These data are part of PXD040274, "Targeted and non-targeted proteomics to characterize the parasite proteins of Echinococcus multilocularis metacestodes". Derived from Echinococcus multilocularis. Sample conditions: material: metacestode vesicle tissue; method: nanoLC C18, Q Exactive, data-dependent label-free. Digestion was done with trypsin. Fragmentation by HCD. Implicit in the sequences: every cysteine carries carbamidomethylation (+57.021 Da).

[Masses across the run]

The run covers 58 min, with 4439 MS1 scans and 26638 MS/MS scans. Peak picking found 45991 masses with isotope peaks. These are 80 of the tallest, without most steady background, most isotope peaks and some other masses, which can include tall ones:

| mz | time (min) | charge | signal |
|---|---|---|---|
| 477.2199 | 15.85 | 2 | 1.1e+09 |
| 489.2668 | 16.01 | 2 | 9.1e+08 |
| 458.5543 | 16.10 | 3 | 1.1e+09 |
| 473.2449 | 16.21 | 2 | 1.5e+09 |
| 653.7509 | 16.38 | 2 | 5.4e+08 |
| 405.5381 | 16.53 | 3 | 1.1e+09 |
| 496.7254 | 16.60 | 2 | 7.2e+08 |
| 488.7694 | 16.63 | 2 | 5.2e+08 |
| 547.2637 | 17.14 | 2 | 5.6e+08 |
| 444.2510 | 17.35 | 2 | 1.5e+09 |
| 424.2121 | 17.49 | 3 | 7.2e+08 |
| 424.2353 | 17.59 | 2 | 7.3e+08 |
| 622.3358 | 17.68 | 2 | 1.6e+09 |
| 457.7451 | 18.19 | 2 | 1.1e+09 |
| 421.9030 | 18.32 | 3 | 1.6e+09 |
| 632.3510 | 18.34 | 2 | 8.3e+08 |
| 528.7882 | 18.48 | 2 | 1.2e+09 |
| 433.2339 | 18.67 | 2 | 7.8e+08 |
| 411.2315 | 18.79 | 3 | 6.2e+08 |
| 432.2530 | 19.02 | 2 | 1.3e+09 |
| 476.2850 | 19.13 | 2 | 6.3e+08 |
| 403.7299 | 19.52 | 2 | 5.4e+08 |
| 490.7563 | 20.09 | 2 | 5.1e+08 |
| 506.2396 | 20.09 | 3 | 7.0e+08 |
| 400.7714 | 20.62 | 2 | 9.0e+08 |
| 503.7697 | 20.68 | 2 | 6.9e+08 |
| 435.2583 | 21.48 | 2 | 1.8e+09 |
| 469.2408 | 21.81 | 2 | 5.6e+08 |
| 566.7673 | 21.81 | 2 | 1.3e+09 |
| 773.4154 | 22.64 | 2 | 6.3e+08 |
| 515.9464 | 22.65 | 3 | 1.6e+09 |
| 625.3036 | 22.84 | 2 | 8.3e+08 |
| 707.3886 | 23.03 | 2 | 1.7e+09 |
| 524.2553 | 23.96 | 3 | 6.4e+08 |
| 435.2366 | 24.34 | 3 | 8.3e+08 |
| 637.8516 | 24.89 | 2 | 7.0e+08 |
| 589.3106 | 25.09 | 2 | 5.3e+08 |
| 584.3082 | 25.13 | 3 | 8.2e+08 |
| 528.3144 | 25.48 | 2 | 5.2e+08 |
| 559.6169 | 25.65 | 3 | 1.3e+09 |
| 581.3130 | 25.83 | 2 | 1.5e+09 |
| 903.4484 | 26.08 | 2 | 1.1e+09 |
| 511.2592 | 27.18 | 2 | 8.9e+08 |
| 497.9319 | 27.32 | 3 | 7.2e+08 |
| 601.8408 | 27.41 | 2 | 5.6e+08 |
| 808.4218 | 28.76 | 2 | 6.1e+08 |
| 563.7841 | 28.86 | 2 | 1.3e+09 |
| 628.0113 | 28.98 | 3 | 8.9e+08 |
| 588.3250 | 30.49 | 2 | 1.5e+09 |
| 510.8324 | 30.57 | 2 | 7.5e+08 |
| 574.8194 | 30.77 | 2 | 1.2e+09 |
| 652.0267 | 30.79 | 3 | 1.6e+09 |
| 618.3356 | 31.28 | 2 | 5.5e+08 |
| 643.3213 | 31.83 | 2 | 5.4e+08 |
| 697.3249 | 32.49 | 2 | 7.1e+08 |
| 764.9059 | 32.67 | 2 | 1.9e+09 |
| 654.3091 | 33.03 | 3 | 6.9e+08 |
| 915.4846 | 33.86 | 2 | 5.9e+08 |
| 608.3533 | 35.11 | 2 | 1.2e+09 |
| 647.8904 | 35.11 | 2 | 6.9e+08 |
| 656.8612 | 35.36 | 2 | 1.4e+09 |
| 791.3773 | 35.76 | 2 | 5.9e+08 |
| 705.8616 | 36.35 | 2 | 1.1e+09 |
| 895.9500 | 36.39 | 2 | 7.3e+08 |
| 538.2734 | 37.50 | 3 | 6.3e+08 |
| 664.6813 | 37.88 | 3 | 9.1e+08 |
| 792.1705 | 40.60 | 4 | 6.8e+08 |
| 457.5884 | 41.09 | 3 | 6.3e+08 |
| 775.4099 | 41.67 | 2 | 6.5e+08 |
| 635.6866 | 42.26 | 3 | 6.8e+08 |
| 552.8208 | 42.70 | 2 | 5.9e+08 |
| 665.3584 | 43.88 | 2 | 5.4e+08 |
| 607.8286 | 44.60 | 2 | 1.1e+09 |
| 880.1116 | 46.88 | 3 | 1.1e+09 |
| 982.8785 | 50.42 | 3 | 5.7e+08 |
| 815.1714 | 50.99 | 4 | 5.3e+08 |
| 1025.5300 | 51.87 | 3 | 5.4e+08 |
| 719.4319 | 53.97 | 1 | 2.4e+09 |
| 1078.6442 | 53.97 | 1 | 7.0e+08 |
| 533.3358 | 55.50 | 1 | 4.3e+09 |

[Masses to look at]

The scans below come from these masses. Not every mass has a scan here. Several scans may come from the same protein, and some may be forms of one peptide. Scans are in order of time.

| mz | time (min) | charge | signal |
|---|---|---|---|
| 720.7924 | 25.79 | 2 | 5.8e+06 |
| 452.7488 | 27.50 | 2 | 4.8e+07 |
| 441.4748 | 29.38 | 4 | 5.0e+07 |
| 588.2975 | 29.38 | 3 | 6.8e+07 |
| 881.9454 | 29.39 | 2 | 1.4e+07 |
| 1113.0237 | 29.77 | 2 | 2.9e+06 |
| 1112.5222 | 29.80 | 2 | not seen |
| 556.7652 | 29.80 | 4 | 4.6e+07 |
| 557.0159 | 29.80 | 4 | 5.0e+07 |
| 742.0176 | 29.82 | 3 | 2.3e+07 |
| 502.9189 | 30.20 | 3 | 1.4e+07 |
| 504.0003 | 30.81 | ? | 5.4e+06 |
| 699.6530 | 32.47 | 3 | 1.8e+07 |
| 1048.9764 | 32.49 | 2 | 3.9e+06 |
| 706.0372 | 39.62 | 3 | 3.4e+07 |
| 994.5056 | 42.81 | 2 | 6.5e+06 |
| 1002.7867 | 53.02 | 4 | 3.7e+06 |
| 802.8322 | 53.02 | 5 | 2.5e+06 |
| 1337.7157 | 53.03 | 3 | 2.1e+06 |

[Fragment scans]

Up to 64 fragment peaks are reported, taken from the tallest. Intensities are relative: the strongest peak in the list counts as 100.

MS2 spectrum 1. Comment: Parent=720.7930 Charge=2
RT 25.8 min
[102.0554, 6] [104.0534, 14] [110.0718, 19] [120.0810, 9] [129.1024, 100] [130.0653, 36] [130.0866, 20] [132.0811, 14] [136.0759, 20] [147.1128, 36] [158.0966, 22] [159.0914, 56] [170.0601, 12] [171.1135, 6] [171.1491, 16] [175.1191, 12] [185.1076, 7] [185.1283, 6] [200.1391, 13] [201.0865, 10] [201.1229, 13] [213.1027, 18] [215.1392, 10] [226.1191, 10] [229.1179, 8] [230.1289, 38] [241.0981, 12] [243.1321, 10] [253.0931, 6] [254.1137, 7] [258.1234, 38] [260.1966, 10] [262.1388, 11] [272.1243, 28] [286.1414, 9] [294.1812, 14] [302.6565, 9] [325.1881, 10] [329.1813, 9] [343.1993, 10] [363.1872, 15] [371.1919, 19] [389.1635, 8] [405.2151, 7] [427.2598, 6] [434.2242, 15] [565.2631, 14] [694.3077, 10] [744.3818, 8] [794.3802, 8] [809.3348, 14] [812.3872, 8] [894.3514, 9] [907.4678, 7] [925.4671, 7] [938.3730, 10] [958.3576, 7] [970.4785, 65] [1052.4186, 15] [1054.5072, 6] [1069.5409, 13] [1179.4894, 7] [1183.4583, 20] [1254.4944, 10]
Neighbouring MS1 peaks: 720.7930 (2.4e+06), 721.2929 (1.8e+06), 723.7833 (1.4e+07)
Peptide: WAMNEDEMATDK
Match probability: 99%
Other candidates: n/a
Protein: Transaldolase (EmuJ_000092800, A0A087VYA8)
Peak assignments: 102.0554 is immonium E | 104.0534 is immonium M | 129.1024 is y1-H2O | 130.0866 is y1-NH3 | 147.1128 is y1 | 159.0914 is immonium W | 230.1289 is a2 | 258.1234 is b2 | 262.1388 is y2 | 363.1872 is y3 | 389.1635 is b3 | 434.2242 is y4 | 565.2631 is y5 | 694.3077 is y6 | 809.3348 is y7 | 938.3730 is y8 | 1052.4186 is y9 | 1183.4583 is y10 | 1254.4944 is y11

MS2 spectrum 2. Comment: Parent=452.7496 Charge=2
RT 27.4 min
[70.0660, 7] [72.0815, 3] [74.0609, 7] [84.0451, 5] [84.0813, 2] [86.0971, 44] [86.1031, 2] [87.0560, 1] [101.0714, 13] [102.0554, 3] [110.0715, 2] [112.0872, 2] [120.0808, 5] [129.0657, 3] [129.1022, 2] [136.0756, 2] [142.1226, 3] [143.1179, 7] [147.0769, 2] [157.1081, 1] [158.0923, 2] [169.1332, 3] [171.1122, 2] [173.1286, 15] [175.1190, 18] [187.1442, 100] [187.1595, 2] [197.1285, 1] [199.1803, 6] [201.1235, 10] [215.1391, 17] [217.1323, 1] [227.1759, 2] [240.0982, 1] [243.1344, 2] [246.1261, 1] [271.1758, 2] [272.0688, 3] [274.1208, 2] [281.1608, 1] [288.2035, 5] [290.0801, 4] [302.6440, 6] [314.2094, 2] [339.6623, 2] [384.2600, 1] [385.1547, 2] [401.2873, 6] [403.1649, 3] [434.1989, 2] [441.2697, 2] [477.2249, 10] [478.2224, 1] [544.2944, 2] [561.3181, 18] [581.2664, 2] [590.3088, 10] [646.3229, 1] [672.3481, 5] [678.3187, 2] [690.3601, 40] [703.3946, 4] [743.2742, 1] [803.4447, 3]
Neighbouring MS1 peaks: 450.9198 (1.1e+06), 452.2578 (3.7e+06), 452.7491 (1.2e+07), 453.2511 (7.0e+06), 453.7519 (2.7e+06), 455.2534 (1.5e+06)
Peptide: TLECLLR
Match probability: 99%
Other candidates: n/a
Protein: Transaldolase (EmuJ_000092800, A0A087VYA8)
Peak assignments: 74.0609 is a1 | 84.0451 is immonium E-H2O | 86.0971 is immonium L/I | 102.0554 is immonium E | 112.0872 is immonium R-NH3 | 157.1081 is y1-H2O | 158.0923 is y1-NH3 | 175.1190 is y1 | 187.1442 is a2 | 197.1285 is b2-H2O | 199.1803 is LL-CO internal | 215.1391 is b2 | 227.1759 is LL internal | 243.1344 is LE internal | 246.1261 is CL-CO internal | 271.1758 is y2-NH3 | 272.0688 is EC-H2O internal | 274.1208 is CL internal | 281.1608 is y4++ | 288.2035 is y2 | 290.0801 is EC internal | 384.2600 is y3-NH3 | 385.1547 is LEC-H2O internal | 401.2873 is y3 | 403.1649 is LEC internal | 544.2944 is y4-NH3 | 561.3181 is y4 | 672.3481 is y5-H2O | 690.3601 is y5 | 803.4447 is y6

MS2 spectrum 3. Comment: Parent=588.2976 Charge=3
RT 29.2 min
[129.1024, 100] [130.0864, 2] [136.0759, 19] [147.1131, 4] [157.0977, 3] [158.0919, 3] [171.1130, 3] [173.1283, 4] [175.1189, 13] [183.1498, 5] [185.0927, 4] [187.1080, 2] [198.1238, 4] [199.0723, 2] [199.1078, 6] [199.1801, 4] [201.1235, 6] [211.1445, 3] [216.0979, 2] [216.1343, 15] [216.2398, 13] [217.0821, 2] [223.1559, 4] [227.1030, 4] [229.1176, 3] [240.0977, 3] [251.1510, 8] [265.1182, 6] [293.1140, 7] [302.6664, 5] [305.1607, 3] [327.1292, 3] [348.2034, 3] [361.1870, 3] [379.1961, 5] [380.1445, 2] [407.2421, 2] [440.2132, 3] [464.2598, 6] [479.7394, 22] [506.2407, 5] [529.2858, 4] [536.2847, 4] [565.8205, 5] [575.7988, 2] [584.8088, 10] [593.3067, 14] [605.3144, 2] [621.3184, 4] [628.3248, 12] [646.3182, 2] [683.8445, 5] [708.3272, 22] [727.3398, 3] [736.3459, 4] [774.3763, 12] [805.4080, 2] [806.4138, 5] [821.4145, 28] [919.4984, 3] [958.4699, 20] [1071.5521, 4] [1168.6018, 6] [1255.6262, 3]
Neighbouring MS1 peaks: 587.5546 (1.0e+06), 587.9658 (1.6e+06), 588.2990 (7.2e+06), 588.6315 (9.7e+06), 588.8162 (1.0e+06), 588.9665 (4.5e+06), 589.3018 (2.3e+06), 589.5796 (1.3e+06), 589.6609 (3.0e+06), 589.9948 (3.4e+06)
Peptide: SKYESPLHLDEAAFR
Match probability: 99%
Other candidates: n/a
Protein: Transaldolase (EmuJ_000092800, A0A087VYA8)
Peak assignments: 136.0759 is immonium Y | 157.0977 is SP-CO internal | 158.0919 is y1-NH3 | 175.1189 is y1 | 183.1498 is PL-CO internal | 185.0927 is SP internal | 198.1238 is b2-H2O | 199.0723 is ES-H2O internal | 199.1078 is b2-NH3 | 201.1235 is LD-CO internal | 211.1445 is PL internal | 216.1343 is b2 | 217.0821 is ES internal | 223.1559 is LH-CO internal | 229.1176 is LD internal | 251.1510 is LH internal | 265.1182 is YE-CO internal | 293.1140 is YE internal | 305.1607 is y2-NH3 | 348.2034 is PLH internal | 361.1870 is b3-H2O | 379.1961 is b3 | 380.1445 is YES internal | 464.2598 is y4 | 479.7394 is y8++ | 536.2847 is y9++ | 575.7988 is y10-H2O++ | 584.8088 is y10++ | 593.3067 is y5 | 628.3248 is y11++ | 683.8445 is y12-H2O++ | 708.3272 is y6 | 774.3763 is y13++ | 805.4080 is b7 | 821.4145 is y7 | 958.4699 is y8 | 1071.5521 is y9 | 1168.6018 is y10 | 1255.6262 is y11

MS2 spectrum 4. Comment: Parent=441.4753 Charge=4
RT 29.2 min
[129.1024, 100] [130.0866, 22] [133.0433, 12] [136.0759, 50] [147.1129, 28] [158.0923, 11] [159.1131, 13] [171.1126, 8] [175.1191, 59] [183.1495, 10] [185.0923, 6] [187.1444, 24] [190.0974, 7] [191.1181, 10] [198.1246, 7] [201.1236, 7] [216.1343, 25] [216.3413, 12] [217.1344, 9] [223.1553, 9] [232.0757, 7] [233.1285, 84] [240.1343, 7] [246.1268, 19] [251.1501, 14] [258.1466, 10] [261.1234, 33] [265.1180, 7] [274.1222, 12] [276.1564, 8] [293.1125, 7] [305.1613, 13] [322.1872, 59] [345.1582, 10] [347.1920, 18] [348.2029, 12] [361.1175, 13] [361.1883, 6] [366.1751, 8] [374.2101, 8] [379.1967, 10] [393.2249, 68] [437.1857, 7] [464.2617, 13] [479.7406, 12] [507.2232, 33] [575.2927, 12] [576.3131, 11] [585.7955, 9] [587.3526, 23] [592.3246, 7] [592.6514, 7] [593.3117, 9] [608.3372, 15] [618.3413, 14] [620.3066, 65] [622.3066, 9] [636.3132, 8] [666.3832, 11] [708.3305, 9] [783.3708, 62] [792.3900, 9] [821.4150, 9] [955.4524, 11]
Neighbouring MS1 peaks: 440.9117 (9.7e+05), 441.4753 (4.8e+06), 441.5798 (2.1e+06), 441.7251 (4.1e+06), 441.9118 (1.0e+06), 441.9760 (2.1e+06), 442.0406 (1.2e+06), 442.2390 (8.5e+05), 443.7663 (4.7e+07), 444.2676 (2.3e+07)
Same neutral mass as scan 3, in a different charge state and at about the same time. Recurring here: that scan's b2, b3, y1, y4, y6, y7 and y8++.
Peptide: SKYESPLHLDEAAFR
Match probability: 99%
Other candidates: n/a
Protein: Transaldolase (EmuJ_000092800, A0A087VYA8)
Peak assignments: 136.0759 is immonium Y | 158.0923 is y1-NH3 | 175.1191 is y1 | 198.1246 is b2-H2O | 216.1343 is b2 | 305.1613 is y2-NH3 | 322.1872 is y2 | 348.2029 is PLH internal | 361.1883 is b3-H2O | 366.1751 is HLD internal | 379.1967 is b3 | 393.2249 is y3 | 464.2617 is y4 | 479.7406 is y8++ | 575.2927 is y5-H2O | 576.3131 is PLHLD internal | 585.7955 is b10++ | 708.3305 is y6 | 821.4150 is y7

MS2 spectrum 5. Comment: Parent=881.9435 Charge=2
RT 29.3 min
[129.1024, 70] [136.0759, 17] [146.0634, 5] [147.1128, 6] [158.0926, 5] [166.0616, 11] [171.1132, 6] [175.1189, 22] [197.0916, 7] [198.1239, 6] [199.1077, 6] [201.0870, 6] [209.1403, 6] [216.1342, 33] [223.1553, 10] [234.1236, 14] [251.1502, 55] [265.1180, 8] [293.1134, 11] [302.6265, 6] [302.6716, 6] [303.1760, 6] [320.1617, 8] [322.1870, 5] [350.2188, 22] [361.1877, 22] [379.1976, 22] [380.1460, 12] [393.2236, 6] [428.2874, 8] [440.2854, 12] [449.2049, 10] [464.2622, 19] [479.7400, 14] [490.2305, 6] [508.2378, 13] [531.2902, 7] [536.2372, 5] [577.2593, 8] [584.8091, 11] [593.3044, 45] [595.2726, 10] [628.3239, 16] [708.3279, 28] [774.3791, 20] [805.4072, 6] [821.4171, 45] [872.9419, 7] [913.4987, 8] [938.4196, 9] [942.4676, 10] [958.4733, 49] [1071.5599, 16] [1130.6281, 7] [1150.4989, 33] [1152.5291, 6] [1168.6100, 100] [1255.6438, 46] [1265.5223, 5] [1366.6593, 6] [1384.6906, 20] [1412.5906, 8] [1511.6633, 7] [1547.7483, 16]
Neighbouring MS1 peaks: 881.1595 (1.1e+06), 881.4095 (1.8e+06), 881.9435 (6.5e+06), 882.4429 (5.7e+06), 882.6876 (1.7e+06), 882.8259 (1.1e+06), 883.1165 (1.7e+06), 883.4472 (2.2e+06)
Same neutral mass as scan 4, in a different charge state and at about the same time. The peaks in common include scan 4's b3, y1, y2, y3, y4, y6, y7 and y8++.
Peptide: SKYESPLHLDEAAFR
Match probability: 99%
Other candidates: n/a
Protein: Transaldolase (EmuJ_000092800, A0A087VYA8)
Peak assignments: 136.0759 is immonium Y | 158.0926 is y1-NH3 | 175.1189 is y1 | 198.1239 is b2-H2O | 199.1077 is b2-NH3 | 201.0870 is EA internal | 216.1342 is b2 | 223.1553 is LH-CO internal | 251.1502 is LH internal | 265.1180 is YE-CO internal | 293.1134 is YE internal | 322.1870 is y2 | 361.1877 is b3-H2O | 379.1976 is b3 | 380.1460 is YES internal | 393.2236 is y3 | 464.2622 is y4 | 479.7400 is y8++ | 490.2305 is b4-H2O | 508.2378 is b4 | 577.2593 is b5-H2O | 584.8091 is y10++ | 593.3044 is y5 | 595.2726 is b5 | 628.3239 is y11++ | 708.3279 is y6 | 774.3791 is y13++ | 805.4072 is b7 | 821.4171 is y7 | 872.9419 is p-H2O++ | 942.4676 is b8 | 958.4733 is y8 | 1071.5599 is y9 | 1168.6100 is y10 | 1255.6438 is y11 | 1384.6906 is y12 | 1547.7483 is y13

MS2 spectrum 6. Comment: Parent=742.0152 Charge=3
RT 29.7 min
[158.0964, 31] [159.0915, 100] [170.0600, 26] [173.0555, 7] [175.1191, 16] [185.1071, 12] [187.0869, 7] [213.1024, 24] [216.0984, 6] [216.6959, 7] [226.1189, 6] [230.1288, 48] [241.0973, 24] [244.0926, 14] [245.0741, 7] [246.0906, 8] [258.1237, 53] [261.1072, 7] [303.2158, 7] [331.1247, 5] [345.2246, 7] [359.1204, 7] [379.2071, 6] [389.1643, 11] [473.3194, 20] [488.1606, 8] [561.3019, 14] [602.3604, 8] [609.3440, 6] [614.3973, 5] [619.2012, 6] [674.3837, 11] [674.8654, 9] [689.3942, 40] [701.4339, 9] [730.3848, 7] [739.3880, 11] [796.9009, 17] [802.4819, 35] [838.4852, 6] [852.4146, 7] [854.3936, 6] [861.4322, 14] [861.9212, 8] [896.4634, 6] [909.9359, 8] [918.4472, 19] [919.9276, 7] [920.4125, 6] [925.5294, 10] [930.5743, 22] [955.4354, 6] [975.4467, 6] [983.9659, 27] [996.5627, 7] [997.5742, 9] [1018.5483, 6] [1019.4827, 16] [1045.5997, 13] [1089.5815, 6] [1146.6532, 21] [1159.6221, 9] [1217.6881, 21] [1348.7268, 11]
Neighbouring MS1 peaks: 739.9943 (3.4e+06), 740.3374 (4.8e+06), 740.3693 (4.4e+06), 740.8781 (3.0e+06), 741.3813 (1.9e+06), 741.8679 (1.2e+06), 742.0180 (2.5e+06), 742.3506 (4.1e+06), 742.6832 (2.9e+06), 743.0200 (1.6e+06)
Against scan 1, this peptide measures about 783.45 Da heavier. Recurring here: scan 1's b2 and b3. Shifted by that mass: that scan's y1 to 930.5743 (y8 here), y2 to 1045.5997 (y9 here), y3 to 1146.6532 (y10 here), y4 to 1217.6881 (y11 here), y5 to 1348.7268 (y12 here).
Peptide: WAMNEDEMATDKLSEGIRK
Match probability: 99%
Other candidates: n/a
Protein: Transaldolase (EmuJ_000092800, A0A087VYA8)
Peak assignments: 159.0915 is immonium W | 216.0984 is NE-CO internal | 230.1288 is a2 | 244.0926 is NE internal | 246.0906 is MN internal | 258.1237 is b2 | 303.2158 is y2 | 359.1204 is NED internal | 389.1643 is b3 | 473.3194 is y4 | 488.1606 is NEDE internal | 602.3604 is y5 | 609.3440 is y11++ | 674.8654 is y12++ | 689.3942 is y6 | 730.3848 is y13-H2O++ | 739.3880 is y13++ | 796.9009 is y14++ | 802.4819 is y7 | 852.4146 is y15-H2O++ | 909.9359 is y16-NH3++ | 918.4472 is y16++ | 930.5743 is y8 | 975.4467 is y17-NH3++ | 983.9659 is y17++ | 1019.4827 is y18++ | 1045.5997 is y9 | 1146.6532 is y10 | 1217.6881 is y11 | 1348.7268 is y12

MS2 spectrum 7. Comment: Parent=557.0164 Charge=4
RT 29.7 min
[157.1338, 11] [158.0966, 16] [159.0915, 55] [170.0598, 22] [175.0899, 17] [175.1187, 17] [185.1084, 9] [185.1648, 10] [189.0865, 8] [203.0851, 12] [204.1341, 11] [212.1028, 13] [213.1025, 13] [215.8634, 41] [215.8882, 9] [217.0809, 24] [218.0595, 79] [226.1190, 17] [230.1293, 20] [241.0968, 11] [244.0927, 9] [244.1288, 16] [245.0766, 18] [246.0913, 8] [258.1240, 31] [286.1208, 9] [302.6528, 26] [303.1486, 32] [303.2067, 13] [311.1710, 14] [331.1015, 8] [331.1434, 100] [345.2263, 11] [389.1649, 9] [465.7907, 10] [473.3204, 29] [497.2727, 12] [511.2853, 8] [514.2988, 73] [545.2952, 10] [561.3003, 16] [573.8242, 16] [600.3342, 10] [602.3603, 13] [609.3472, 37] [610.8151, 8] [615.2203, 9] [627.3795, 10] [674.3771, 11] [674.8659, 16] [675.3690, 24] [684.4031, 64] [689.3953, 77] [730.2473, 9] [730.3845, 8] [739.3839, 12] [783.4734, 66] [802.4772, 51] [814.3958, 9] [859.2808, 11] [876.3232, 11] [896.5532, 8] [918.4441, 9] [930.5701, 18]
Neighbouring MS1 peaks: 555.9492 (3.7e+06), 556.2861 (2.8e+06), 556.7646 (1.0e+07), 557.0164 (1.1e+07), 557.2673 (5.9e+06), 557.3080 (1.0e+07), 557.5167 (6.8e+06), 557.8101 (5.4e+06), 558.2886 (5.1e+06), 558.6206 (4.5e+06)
Peptide: WAMNEDEMATDKLSEGIRK via the M+1 peak
Match probability: 99%
Other candidates: n/a
Protein: Transaldolase (EmuJ_000092800, A0A087VYA8)
Peak assignments: 159.0915 is immonium W | 230.1293 is a2 | 258.1240 is b2 | 389.1649 is b3 | 465.7907 is y8++ | 473.3204 is y4 | 514.2988 is y9-H2O++ | 573.8242 is y10++ | 602.3603 is y5 | 609.3472 is y11++ | 615.2203 is b5-NH3 | 674.8659 is y12++ | 675.3690 is y12++ iso1 | 689.3953 is y6 | 730.2473 is b6-NH3 | 730.3845 is y13-H2O++ | 739.3839 is y13++ | 802.4772 is y7 | 876.3232 is b7 | 918.4441 is y16++ | 930.5701 is y8

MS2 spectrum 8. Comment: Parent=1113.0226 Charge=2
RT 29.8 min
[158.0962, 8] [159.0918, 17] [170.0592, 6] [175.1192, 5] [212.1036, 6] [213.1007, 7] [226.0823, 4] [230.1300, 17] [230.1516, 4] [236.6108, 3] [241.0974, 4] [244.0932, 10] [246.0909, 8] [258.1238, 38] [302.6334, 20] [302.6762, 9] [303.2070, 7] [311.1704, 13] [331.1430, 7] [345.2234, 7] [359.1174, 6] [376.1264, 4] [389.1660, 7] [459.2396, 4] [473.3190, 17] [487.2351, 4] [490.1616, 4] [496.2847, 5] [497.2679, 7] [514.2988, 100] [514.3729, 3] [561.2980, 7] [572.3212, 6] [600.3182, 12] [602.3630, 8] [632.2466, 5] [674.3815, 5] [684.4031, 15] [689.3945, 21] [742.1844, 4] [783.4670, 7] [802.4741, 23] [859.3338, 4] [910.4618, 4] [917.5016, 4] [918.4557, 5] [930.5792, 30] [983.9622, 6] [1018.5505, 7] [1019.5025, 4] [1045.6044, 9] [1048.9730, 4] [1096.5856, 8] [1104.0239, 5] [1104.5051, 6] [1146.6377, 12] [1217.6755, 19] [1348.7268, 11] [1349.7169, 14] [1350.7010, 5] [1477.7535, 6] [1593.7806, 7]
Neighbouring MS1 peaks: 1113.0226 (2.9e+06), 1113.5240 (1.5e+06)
Peptide: WAMNEDEMATDKLSEGIRK via the M+1 peak
Match probability: 99%
Other candidates: n/a
Protein: Transaldolase (EmuJ_000092800, A0A087VYA8)
Peak assignments: 159.0918 is immonium W | 226.0823 is NE-H2O internal | 230.1300 is a2 | 244.0932 is NE internal | 246.0909 is MN internal | 258.1238 is b2 | 359.1174 is NED internal | 389.1660 is b3 | 473.3190 is y4 | 490.1616 is MNED internal | 514.2988 is y9-H2O++ | 602.3630 is y5 | 632.2466 is b5 | 689.3945 is y6 | 802.4741 is y7 | 918.4557 is y16++ | 930.5792 is y8 | 983.9622 is y17++ | 1019.5025 is y18++ | 1045.6044 is y9 | 1104.0239 is p-NH3++ | 1146.6377 is y10 | 1217.6755 is y11 | 1348.7268 is y12 | 1477.7535 is y13

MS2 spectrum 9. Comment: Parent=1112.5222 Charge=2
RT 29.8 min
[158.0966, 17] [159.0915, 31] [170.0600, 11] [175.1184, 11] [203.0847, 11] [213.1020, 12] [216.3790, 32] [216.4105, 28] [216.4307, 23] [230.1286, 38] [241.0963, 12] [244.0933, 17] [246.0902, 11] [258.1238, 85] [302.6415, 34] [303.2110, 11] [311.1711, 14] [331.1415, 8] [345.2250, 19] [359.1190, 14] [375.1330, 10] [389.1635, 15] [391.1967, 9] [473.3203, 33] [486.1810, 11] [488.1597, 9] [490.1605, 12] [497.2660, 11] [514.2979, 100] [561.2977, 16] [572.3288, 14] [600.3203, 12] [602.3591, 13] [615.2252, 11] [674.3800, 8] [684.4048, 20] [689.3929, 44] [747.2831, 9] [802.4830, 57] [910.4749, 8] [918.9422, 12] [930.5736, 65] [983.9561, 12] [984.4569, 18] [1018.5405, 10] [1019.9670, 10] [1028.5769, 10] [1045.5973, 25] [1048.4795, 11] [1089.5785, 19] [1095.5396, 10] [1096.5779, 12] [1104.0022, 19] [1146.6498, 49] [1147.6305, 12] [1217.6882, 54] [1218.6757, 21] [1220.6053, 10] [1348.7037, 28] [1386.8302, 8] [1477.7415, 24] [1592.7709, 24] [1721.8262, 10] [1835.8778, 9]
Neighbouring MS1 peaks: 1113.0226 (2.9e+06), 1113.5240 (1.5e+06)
The same neutral mass as scan 6, at another charge and at about the same time. Shared peaks include that scan's y6, y7, y8, y9, y10, y11, y12 and y17++.
Peptide: WAMNEDEMATDKLSEGIRK
Match probability: 99%
Other candidates: n/a
Protein: Transaldolase (EmuJ_000092800, A0A087VYA8)
Peak assignments: 159.0915 is immonium W | 203.0847 is AM internal | 230.1286 is a2 | 244.0933 is NE internal | 246.0902 is MN internal | 258.1238 is b2 | 303.2110 is y2 | 359.1190 is NED internal | 375.1330 is MNE internal | 389.1635 is b3 | 473.3203 is y4 | 486.1810 is b4-NH3 | 488.1597 is NEDE internal | 490.1605 is MNED internal | 514.2979 is y9-H2O++ | 602.3591 is y5 | 615.2252 is b5-NH3 | 689.3929 is y6 | 747.2831 is b6 | 802.4830 is y7 | 930.5736 is y8 | 983.9561 is y17++ | 984.4569 is y17++ iso1 | 1028.5769 is y9-NH3 | 1045.5973 is y9 | 1104.0022 is p-NH3++ | 1146.6498 is y10 | 1217.6882 is y11 | 1348.7037 is y12 | 1477.7415 is y13 | 1592.7709 is y14 | 1721.8262 is y15 | 1835.8778 is y16

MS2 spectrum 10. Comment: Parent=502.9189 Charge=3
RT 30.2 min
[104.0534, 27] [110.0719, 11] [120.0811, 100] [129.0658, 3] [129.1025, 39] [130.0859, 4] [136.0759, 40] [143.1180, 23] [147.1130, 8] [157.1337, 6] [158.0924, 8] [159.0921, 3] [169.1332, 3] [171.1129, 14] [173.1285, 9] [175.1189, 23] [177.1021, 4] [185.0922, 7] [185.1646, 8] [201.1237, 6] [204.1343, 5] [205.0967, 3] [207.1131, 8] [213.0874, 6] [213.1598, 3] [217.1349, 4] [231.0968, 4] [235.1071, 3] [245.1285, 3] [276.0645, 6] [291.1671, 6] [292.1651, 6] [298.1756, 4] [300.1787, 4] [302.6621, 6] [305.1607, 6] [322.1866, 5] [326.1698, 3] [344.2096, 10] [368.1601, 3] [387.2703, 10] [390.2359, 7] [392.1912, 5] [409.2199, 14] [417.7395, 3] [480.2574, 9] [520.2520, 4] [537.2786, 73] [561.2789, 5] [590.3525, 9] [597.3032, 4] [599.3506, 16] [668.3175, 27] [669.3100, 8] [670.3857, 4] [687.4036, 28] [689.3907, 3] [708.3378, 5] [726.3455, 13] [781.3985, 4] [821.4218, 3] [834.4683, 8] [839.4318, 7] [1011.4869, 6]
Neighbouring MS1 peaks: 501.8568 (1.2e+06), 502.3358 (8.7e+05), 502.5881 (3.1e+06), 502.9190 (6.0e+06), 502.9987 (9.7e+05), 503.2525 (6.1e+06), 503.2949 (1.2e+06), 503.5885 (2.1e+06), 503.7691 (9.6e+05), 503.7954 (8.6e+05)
Peptide: FGYKTEIMGASFR
Match probability: 99%
Other candidates: n/a
Protein: Transaldolase (EmuJ_000092800, A0A087VYA8)
Peak assignments: 104.0534 is immonium M | 120.0811 is immonium F | 129.0658 is GA internal | 136.0759 is immonium Y | 158.0924 is y1-NH3 | 175.1189 is y1 | 177.1021 is a2 | 205.0967 is b2 | 207.1131 is SF-CO internal | 213.0874 is TE-H2O internal | 231.0968 is TE internal | 235.1071 is SF internal | 292.1651 is YK internal | 305.1607 is y2-NH3 | 322.1866 is y2 | 368.1601 is b3 | 392.1912 is y3-NH3 | 409.2199 is y3 | 480.2574 is y4 | 520.2520 is y5-NH3 | 537.2786 is y5 | 597.3032 is b5 | 668.3175 is y6 | 708.3378 is b6-H2O | 726.3455 is b6 | 781.3985 is y7 | 821.4218 is b7-H2O | 839.4318 is b7 | 1011.4869 is y9

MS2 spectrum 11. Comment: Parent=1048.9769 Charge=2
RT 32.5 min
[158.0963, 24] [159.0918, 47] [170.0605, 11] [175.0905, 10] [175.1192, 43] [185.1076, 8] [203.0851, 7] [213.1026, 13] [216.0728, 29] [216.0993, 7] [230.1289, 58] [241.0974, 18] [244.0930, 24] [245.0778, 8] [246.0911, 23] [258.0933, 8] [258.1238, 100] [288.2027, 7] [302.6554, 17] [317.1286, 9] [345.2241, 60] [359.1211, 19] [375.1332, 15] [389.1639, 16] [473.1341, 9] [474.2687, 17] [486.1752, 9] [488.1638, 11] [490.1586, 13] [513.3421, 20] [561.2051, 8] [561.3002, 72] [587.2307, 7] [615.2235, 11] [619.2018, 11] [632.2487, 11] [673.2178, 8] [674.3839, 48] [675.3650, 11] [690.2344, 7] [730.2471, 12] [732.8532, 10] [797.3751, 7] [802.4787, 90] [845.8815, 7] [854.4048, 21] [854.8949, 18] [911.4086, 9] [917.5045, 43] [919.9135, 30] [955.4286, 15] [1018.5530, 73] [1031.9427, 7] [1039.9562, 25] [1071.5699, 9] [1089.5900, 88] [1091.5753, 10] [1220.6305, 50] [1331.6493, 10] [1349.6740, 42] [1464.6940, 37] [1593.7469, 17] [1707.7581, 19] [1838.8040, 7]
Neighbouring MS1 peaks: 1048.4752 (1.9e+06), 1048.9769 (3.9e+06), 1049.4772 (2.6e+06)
Peptide: WAMNEDEMATDKLSEGIR via the M+1 peak
Match probability: 99%
Other candidates: n/a
Protein: Transaldolase (EmuJ_000092800, A0A087VYA8)
Peak assignments: 159.0918 is immonium W | 175.0905 is AM-CO internal | 175.1192 is y1 | 203.0851 is AM internal | 216.0993 is NE-CO internal | 230.1289 is a2 | 244.0930 is NE internal | 245.0778 is ED internal | 246.0911 is MN internal | 258.1238 is b2 | 288.2027 is y2 | 317.1286 is AMN internal | 345.2241 is y3 | 359.1211 is NED internal | 375.1332 is MNE internal | 389.1639 is b3 | 474.2687 is y4 | 488.1638 is NEDE internal | 490.1586 is MNED internal | 561.3002 is y5 | 615.2235 is b5-NH3 | 632.2487 is b5 | 674.3839 is y6 | 730.2471 is b6-NH3 | 732.8532 is y13++ | 797.3751 is y14++ | 802.4787 is y7 | 845.8815 is y15-NH3++ | 911.4086 is y16-NH3++ | 917.5045 is y8 | 919.9135 is y16++ | 955.4286 is y17++ | 1018.5530 is y9 | 1039.9562 is p-NH3++ | 1071.5699 is y10-H2O | 1089.5900 is y10 | 1220.6305 is y11 | 1349.6740 is y12 | 1464.6940 is y13 | 1593.7469 is y14

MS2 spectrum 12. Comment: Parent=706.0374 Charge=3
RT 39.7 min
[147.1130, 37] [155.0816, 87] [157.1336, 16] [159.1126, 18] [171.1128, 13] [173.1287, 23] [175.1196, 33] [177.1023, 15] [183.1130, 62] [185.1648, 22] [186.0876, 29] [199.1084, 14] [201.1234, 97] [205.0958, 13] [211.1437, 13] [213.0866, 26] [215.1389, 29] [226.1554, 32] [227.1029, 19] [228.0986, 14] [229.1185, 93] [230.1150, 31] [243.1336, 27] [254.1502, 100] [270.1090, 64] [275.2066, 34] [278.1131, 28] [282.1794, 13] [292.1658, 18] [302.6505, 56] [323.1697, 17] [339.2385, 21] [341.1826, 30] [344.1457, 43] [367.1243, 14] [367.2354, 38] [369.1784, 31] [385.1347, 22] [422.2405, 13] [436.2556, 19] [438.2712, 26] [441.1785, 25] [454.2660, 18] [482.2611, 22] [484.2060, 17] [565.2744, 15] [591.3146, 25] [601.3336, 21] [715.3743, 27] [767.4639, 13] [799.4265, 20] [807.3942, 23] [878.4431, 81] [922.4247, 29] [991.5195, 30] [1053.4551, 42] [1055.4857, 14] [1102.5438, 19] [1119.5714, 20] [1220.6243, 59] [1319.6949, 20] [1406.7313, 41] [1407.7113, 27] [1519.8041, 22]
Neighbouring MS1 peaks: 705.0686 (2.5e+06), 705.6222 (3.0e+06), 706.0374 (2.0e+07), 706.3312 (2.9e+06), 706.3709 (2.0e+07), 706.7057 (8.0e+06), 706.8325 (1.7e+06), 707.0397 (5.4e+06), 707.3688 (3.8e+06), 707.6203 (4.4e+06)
Peptide: LDDPGVLSVTQIYNYYKK
Match probability: 99%
Other candidates: n/a
Protein: Transaldolase (EmuJ_000092800, A0A087VYA8)
Peak assignments: 147.1130 is y1 | 201.1234 is a2 | 229.1185 is b2 | 254.1502 is PGV internal | 270.1090 is DPG internal | 275.2066 is y2 | 344.1457 is b3 | 367.2354 is PGVL internal | 369.1784 is DPGV internal | 385.1347 is DDPG internal | 438.2712 is y3 | 441.1785 is YNY internal | 454.2660 is PGVLS internal | 601.3336 is y4 | 715.3743 is y5 | 878.4431 is y6 | 991.5195 is y7 | 1102.5438 is y8-NH3 | 1119.5714 is y8 | 1220.6243 is y9 | 1319.6949 is y10 | 1406.7313 is y11 | 1519.8041 is y12

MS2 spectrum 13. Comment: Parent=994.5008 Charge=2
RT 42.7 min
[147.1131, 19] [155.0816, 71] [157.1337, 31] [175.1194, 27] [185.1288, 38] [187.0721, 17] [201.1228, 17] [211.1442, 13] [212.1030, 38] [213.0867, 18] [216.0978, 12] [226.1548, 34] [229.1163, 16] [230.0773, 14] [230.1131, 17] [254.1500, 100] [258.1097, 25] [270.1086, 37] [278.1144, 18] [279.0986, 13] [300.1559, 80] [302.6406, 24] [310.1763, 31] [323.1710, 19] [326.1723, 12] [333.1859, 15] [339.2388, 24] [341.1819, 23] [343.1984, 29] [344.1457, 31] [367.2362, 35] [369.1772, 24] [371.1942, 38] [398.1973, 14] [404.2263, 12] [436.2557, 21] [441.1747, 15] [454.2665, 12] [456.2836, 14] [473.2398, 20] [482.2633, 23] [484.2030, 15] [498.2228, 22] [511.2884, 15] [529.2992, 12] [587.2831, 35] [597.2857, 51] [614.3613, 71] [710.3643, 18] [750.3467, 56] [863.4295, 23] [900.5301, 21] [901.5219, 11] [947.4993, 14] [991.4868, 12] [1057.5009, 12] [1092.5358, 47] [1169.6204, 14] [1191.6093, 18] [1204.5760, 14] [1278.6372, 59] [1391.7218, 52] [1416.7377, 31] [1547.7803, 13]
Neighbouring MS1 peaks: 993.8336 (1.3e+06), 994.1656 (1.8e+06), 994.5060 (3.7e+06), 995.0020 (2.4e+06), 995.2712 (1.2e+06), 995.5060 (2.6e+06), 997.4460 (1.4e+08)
Against scan 12, the neutral mass is about 128.10 Da lighter. Recurring here: that scan's b2, b3 and y1. Shifted by that mass: that scan's y3 to 310.1763 (y2 here), y4 to 473.2398 (y3 here), y5 to 587.2831 (y4 here), y6 to 750.3467 (y5 here), y7 to 863.4295 (y6 here).
Peptide: LDDPGVLSVTQIYNYYK
Match probability: 99%
Other candidates: n/a
Protein: Transaldolase (EmuJ_000092800, A0A087VYA8)
Peak assignments: 147.1131 is y1 | 201.1228 is a2 | 229.1163 is b2 | 254.1500 is PGV internal | 270.1086 is DPG internal | 310.1763 is y2 | 343.1984 is TQI internal | 344.1457 is b3 | 367.2362 is PGVL internal | 369.1772 is DPGV internal | 441.1747 is YNY internal | 454.2665 is PGVLS internal | 473.2398 is y3 | 498.2228 is b5 | 587.2831 is y4 | 597.2857 is b6 | 750.3467 is y5 | 863.4295 is y6 | 991.4868 is y7 | 1092.5358 is y8 | 1191.6093 is y9 | 1278.6372 is y10 | 1391.7218 is y11

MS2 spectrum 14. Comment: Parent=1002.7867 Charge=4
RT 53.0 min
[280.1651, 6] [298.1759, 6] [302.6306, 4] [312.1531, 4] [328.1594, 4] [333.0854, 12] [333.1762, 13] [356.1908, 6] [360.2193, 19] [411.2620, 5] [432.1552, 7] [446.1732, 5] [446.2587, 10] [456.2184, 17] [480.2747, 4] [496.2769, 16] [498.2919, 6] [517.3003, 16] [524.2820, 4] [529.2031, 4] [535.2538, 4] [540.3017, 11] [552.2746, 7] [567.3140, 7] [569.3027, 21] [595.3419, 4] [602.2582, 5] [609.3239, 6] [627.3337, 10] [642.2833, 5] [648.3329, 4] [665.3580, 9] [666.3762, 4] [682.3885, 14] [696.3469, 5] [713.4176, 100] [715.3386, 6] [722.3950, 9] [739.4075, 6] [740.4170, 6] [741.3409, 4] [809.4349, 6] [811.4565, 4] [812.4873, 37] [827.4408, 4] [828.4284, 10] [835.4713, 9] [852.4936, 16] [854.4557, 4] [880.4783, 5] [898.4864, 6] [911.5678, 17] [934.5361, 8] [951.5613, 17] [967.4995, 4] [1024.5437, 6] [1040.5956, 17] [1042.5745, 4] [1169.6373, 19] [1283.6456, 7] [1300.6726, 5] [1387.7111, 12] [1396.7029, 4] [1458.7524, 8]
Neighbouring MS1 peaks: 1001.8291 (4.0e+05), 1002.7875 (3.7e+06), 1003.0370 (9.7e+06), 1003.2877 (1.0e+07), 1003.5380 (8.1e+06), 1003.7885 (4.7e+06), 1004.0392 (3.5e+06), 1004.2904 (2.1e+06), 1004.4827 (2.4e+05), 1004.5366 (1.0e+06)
Peptide: NVNQILGLVGCDLLTISPSLLESLASMEEVVPVALDAK
Match probability: 99%
Other candidates: n/a
Protein: Transaldolase (EmuJ_000092800, A0A087VYA8)
Peak assignments: 280.1651 is ISP-H2O internal | 298.1759 is ISP internal | 328.1594 is b3 | 333.0854 is GCD internal | 333.1762 is y3 | 356.1908 is NQI internal | 411.2620 is PSLL internal | 432.1552 is VGCD internal | 446.2587 is y4 | 456.2184 is b4 | 496.2769 is PVALD internal | 517.3003 is y5 | 540.3017 is PSLLE internal | 552.2746 is b5-NH3 | 567.3140 is PVALDA internal | 569.3027 is b5 | 627.3337 is PSLLES internal | 665.3580 is b6-NH3 | 682.3885 is b6 | 713.4176 is y7 | 739.4075 is b7 | 812.4873 is y8 | 835.4713 is b8-NH3 | 852.4936 is b8 | 934.5361 is b9-NH3 | 951.5613 is b9 | 1040.5956 is y10 | 1169.6373 is y11 | 1283.6456 is b12 | 1300.6726 is y12 | 1387.7111 is y13 | 1458.7524 is y14

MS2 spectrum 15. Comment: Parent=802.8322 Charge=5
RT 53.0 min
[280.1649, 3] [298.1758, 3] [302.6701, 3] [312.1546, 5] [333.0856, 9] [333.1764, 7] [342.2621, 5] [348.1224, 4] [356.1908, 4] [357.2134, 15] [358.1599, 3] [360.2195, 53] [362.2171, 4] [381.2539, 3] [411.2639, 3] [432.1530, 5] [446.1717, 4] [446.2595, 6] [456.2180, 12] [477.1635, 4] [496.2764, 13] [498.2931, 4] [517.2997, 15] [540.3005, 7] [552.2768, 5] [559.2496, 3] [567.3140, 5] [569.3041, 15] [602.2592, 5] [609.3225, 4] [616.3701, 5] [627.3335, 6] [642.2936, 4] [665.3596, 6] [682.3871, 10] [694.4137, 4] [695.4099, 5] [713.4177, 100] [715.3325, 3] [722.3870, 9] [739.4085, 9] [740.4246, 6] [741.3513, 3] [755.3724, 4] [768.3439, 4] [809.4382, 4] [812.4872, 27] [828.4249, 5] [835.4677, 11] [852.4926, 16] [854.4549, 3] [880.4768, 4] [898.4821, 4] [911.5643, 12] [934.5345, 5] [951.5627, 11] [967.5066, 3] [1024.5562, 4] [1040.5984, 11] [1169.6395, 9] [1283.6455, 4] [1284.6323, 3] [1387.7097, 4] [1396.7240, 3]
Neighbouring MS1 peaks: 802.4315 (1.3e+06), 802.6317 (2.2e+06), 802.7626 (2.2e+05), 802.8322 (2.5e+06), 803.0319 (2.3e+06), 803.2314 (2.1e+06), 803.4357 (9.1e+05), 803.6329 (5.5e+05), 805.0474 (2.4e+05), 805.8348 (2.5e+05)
Peptide: NVNQILGLVGCDLLTISPSLLESLASMEEVVPVALDAK via the M+2 peak
Match probability: 90%
Other candidates: n/a
Protein: Transaldolase (EmuJ_000092800, A0A087VYA8)
Peak assignments: 280.1649 is ISP-H2O internal | 298.1758 is ISP internal | 333.0856 is GCD internal | 333.1764 is y3 | 348.1224 is SME internal | 356.1908 is NQI internal | 357.2134 is y7++ | 358.1599 is EEV internal | 432.1530 is VGCD internal | 446.1717 is GCDL internal | 446.2595 is y4 | 456.2180 is b4 | 477.1635 is SMEE internal | 496.2764 is PVALD internal | 517.2997 is y5 | 540.3005 is PSLLE internal | 552.2768 is b5-NH3 | 567.3140 is PVALDA internal | 569.3041 is b5 | 616.3701 is y6 | 627.3335 is PSLLES internal | 665.3596 is b6-NH3 | 682.3871 is b6 | 695.4099 is y7-H2O | 713.4177 is y7 | 722.3870 is b7-NH3 | 739.4085 is b7 | 812.4872 is y8 | 835.4677 is b8-NH3 | 852.4926 is b8 | 934.5345 is b9-NH3 | 951.5627 is b9 | 1040.5984 is y10 | 1169.6395 is y11 | 1283.6455 is b12 | 1387.7097 is y13 | 1396.7240 is b13

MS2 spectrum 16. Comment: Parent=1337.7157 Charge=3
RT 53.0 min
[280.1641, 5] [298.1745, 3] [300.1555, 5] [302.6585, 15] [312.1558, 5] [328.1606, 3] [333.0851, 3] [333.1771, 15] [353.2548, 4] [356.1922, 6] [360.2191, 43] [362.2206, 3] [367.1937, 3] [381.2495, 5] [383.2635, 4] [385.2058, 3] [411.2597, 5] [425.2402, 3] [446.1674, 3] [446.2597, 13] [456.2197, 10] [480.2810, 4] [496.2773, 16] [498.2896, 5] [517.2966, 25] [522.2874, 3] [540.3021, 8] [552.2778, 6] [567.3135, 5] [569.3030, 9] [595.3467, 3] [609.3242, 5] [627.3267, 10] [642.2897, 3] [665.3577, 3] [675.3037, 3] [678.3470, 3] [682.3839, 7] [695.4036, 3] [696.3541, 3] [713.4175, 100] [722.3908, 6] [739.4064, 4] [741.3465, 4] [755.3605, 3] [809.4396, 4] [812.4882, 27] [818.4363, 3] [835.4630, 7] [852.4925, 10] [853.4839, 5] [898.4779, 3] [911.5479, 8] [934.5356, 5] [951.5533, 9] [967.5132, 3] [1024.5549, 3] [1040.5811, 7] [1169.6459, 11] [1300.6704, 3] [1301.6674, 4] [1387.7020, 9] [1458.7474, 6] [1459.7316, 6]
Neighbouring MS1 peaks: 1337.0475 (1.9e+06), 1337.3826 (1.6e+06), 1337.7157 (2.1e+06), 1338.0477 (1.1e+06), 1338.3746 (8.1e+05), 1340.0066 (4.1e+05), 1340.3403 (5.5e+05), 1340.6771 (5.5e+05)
Peptide: NVNQILGLVGCDLLTISPSLLESLASMEEVVPVALDAK via the M+3 peak
Match probability: 90%
Other candidates: n/a
Protein: Transaldolase (EmuJ_000092800, A0A087VYA8)
Peak assignments: 280.1641 is ISP-H2O internal | 298.1745 is ISP internal | 300.1555 is ALD internal | 328.1606 is b3 | 333.0851 is GCD internal | 333.1771 is y3 | 356.1922 is NQI internal | 381.2495 is PVAL internal | 383.2635 is LGLV internal | 385.2058 is ISPS internal | 411.2597 is PSLL internal | 425.2402 is EVVP internal | 446.1674 is GCDL internal | 446.2597 is y4 | 456.2197 is b4 | 496.2773 is PVALD internal | 517.2966 is y5 | 540.3021 is PSLLE internal | 552.2778 is b5-NH3 | 567.3135 is PVALDA internal | 569.3030 is b5 | 665.3577 is b6-NH3 | 682.3839 is b6 | 695.4036 is y7-H2O | 713.4175 is y7 | 722.3908 is b7-NH3 | 739.4064 is b7 | 812.4882 is y8 | 835.4630 is b8-NH3 | 852.4925 is b8 | 911.5479 is y9 | 934.5356 is b9-NH3 | 951.5533 is b9 | 1040.5811 is y10 | 1169.6459 is y11 | 1300.6704 is y12 | 1301.6674 is y12 iso1 | 1387.7020 is y13 | 1458.7474 is y14

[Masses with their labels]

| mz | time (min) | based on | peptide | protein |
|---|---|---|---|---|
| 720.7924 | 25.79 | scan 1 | WAMNEDEMATDK | Transaldolase (A0A087VYA8) |
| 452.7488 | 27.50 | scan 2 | TLECLLR | Transaldolase (A0A087VYA8) |
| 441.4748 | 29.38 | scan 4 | SKYESPLHLDEAAFR | Transaldolase (A0A087VYA8) |
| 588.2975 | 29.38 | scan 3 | SKYESPLHLDEAAFR | Transaldolase (A0A087VYA8) |
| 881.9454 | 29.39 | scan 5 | SKYESPLHLDEAAFR | Transaldolase (A0A087VYA8) |
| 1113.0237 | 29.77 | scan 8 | WAMNEDEMATDKLSEGIRK via the M+1 peak | Transaldolase (A0A087VYA8) |
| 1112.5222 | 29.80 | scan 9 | WAMNEDEMATDKLSEGIRK | Transaldolase (A0A087VYA8) |
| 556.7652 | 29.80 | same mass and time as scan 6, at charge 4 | WAMNEDEMATDKLSEGIRK | Transaldolase (A0A087VYA8) |
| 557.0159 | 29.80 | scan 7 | WAMNEDEMATDKLSEGIRK via the M+1 peak | Transaldolase (A0A087VYA8) |
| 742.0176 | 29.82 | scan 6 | WAMNEDEMATDKLSEGIRK | Transaldolase (A0A087VYA8) |
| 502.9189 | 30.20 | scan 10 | FGYKTEIMGASFR | Transaldolase (A0A087VYA8) |
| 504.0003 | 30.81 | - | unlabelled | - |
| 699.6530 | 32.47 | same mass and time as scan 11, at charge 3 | WAMNEDEMATDKLSEGIR via the M+1 peak | Transaldolase (A0A087VYA8) |
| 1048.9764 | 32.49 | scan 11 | WAMNEDEMATDKLSEGIR via the M+1 peak | Transaldolase (A0A087VYA8) |
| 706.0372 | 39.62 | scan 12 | LDDPGVLSVTQIYNYYKK | Transaldolase (A0A087VYA8) |
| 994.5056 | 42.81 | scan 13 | LDDPGVLSVTQIYNYYK | Transaldolase (A0A087VYA8) |
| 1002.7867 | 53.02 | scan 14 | NVNQILGLVGCDLLTISPSLLESLASMEEVVPVALDAK | Transaldolase (A0A087VYA8) |
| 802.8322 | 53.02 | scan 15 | NVNQILGLVGCDLLTISPSLLESLASMEEVVPVALDAK via the M+2 peak | Transaldolase (A0A087VYA8) |
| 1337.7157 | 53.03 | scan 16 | NVNQILGLVGCDLLTISPSLLESLASMEEVVPVALDAK via the M+3 peak | Transaldolase (A0A087VYA8) |

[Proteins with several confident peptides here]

- Scans 1, 2, 3, 4, 5, 6, 7, 8, 9, 10, 11, 12, 13, 14, 15 and 16: 9 peptides of Transaldolase (EmuJ_000092800, A0A087VYA8). These scans cover residues 201-269, 275-308 and 315-321 of its 328 residues.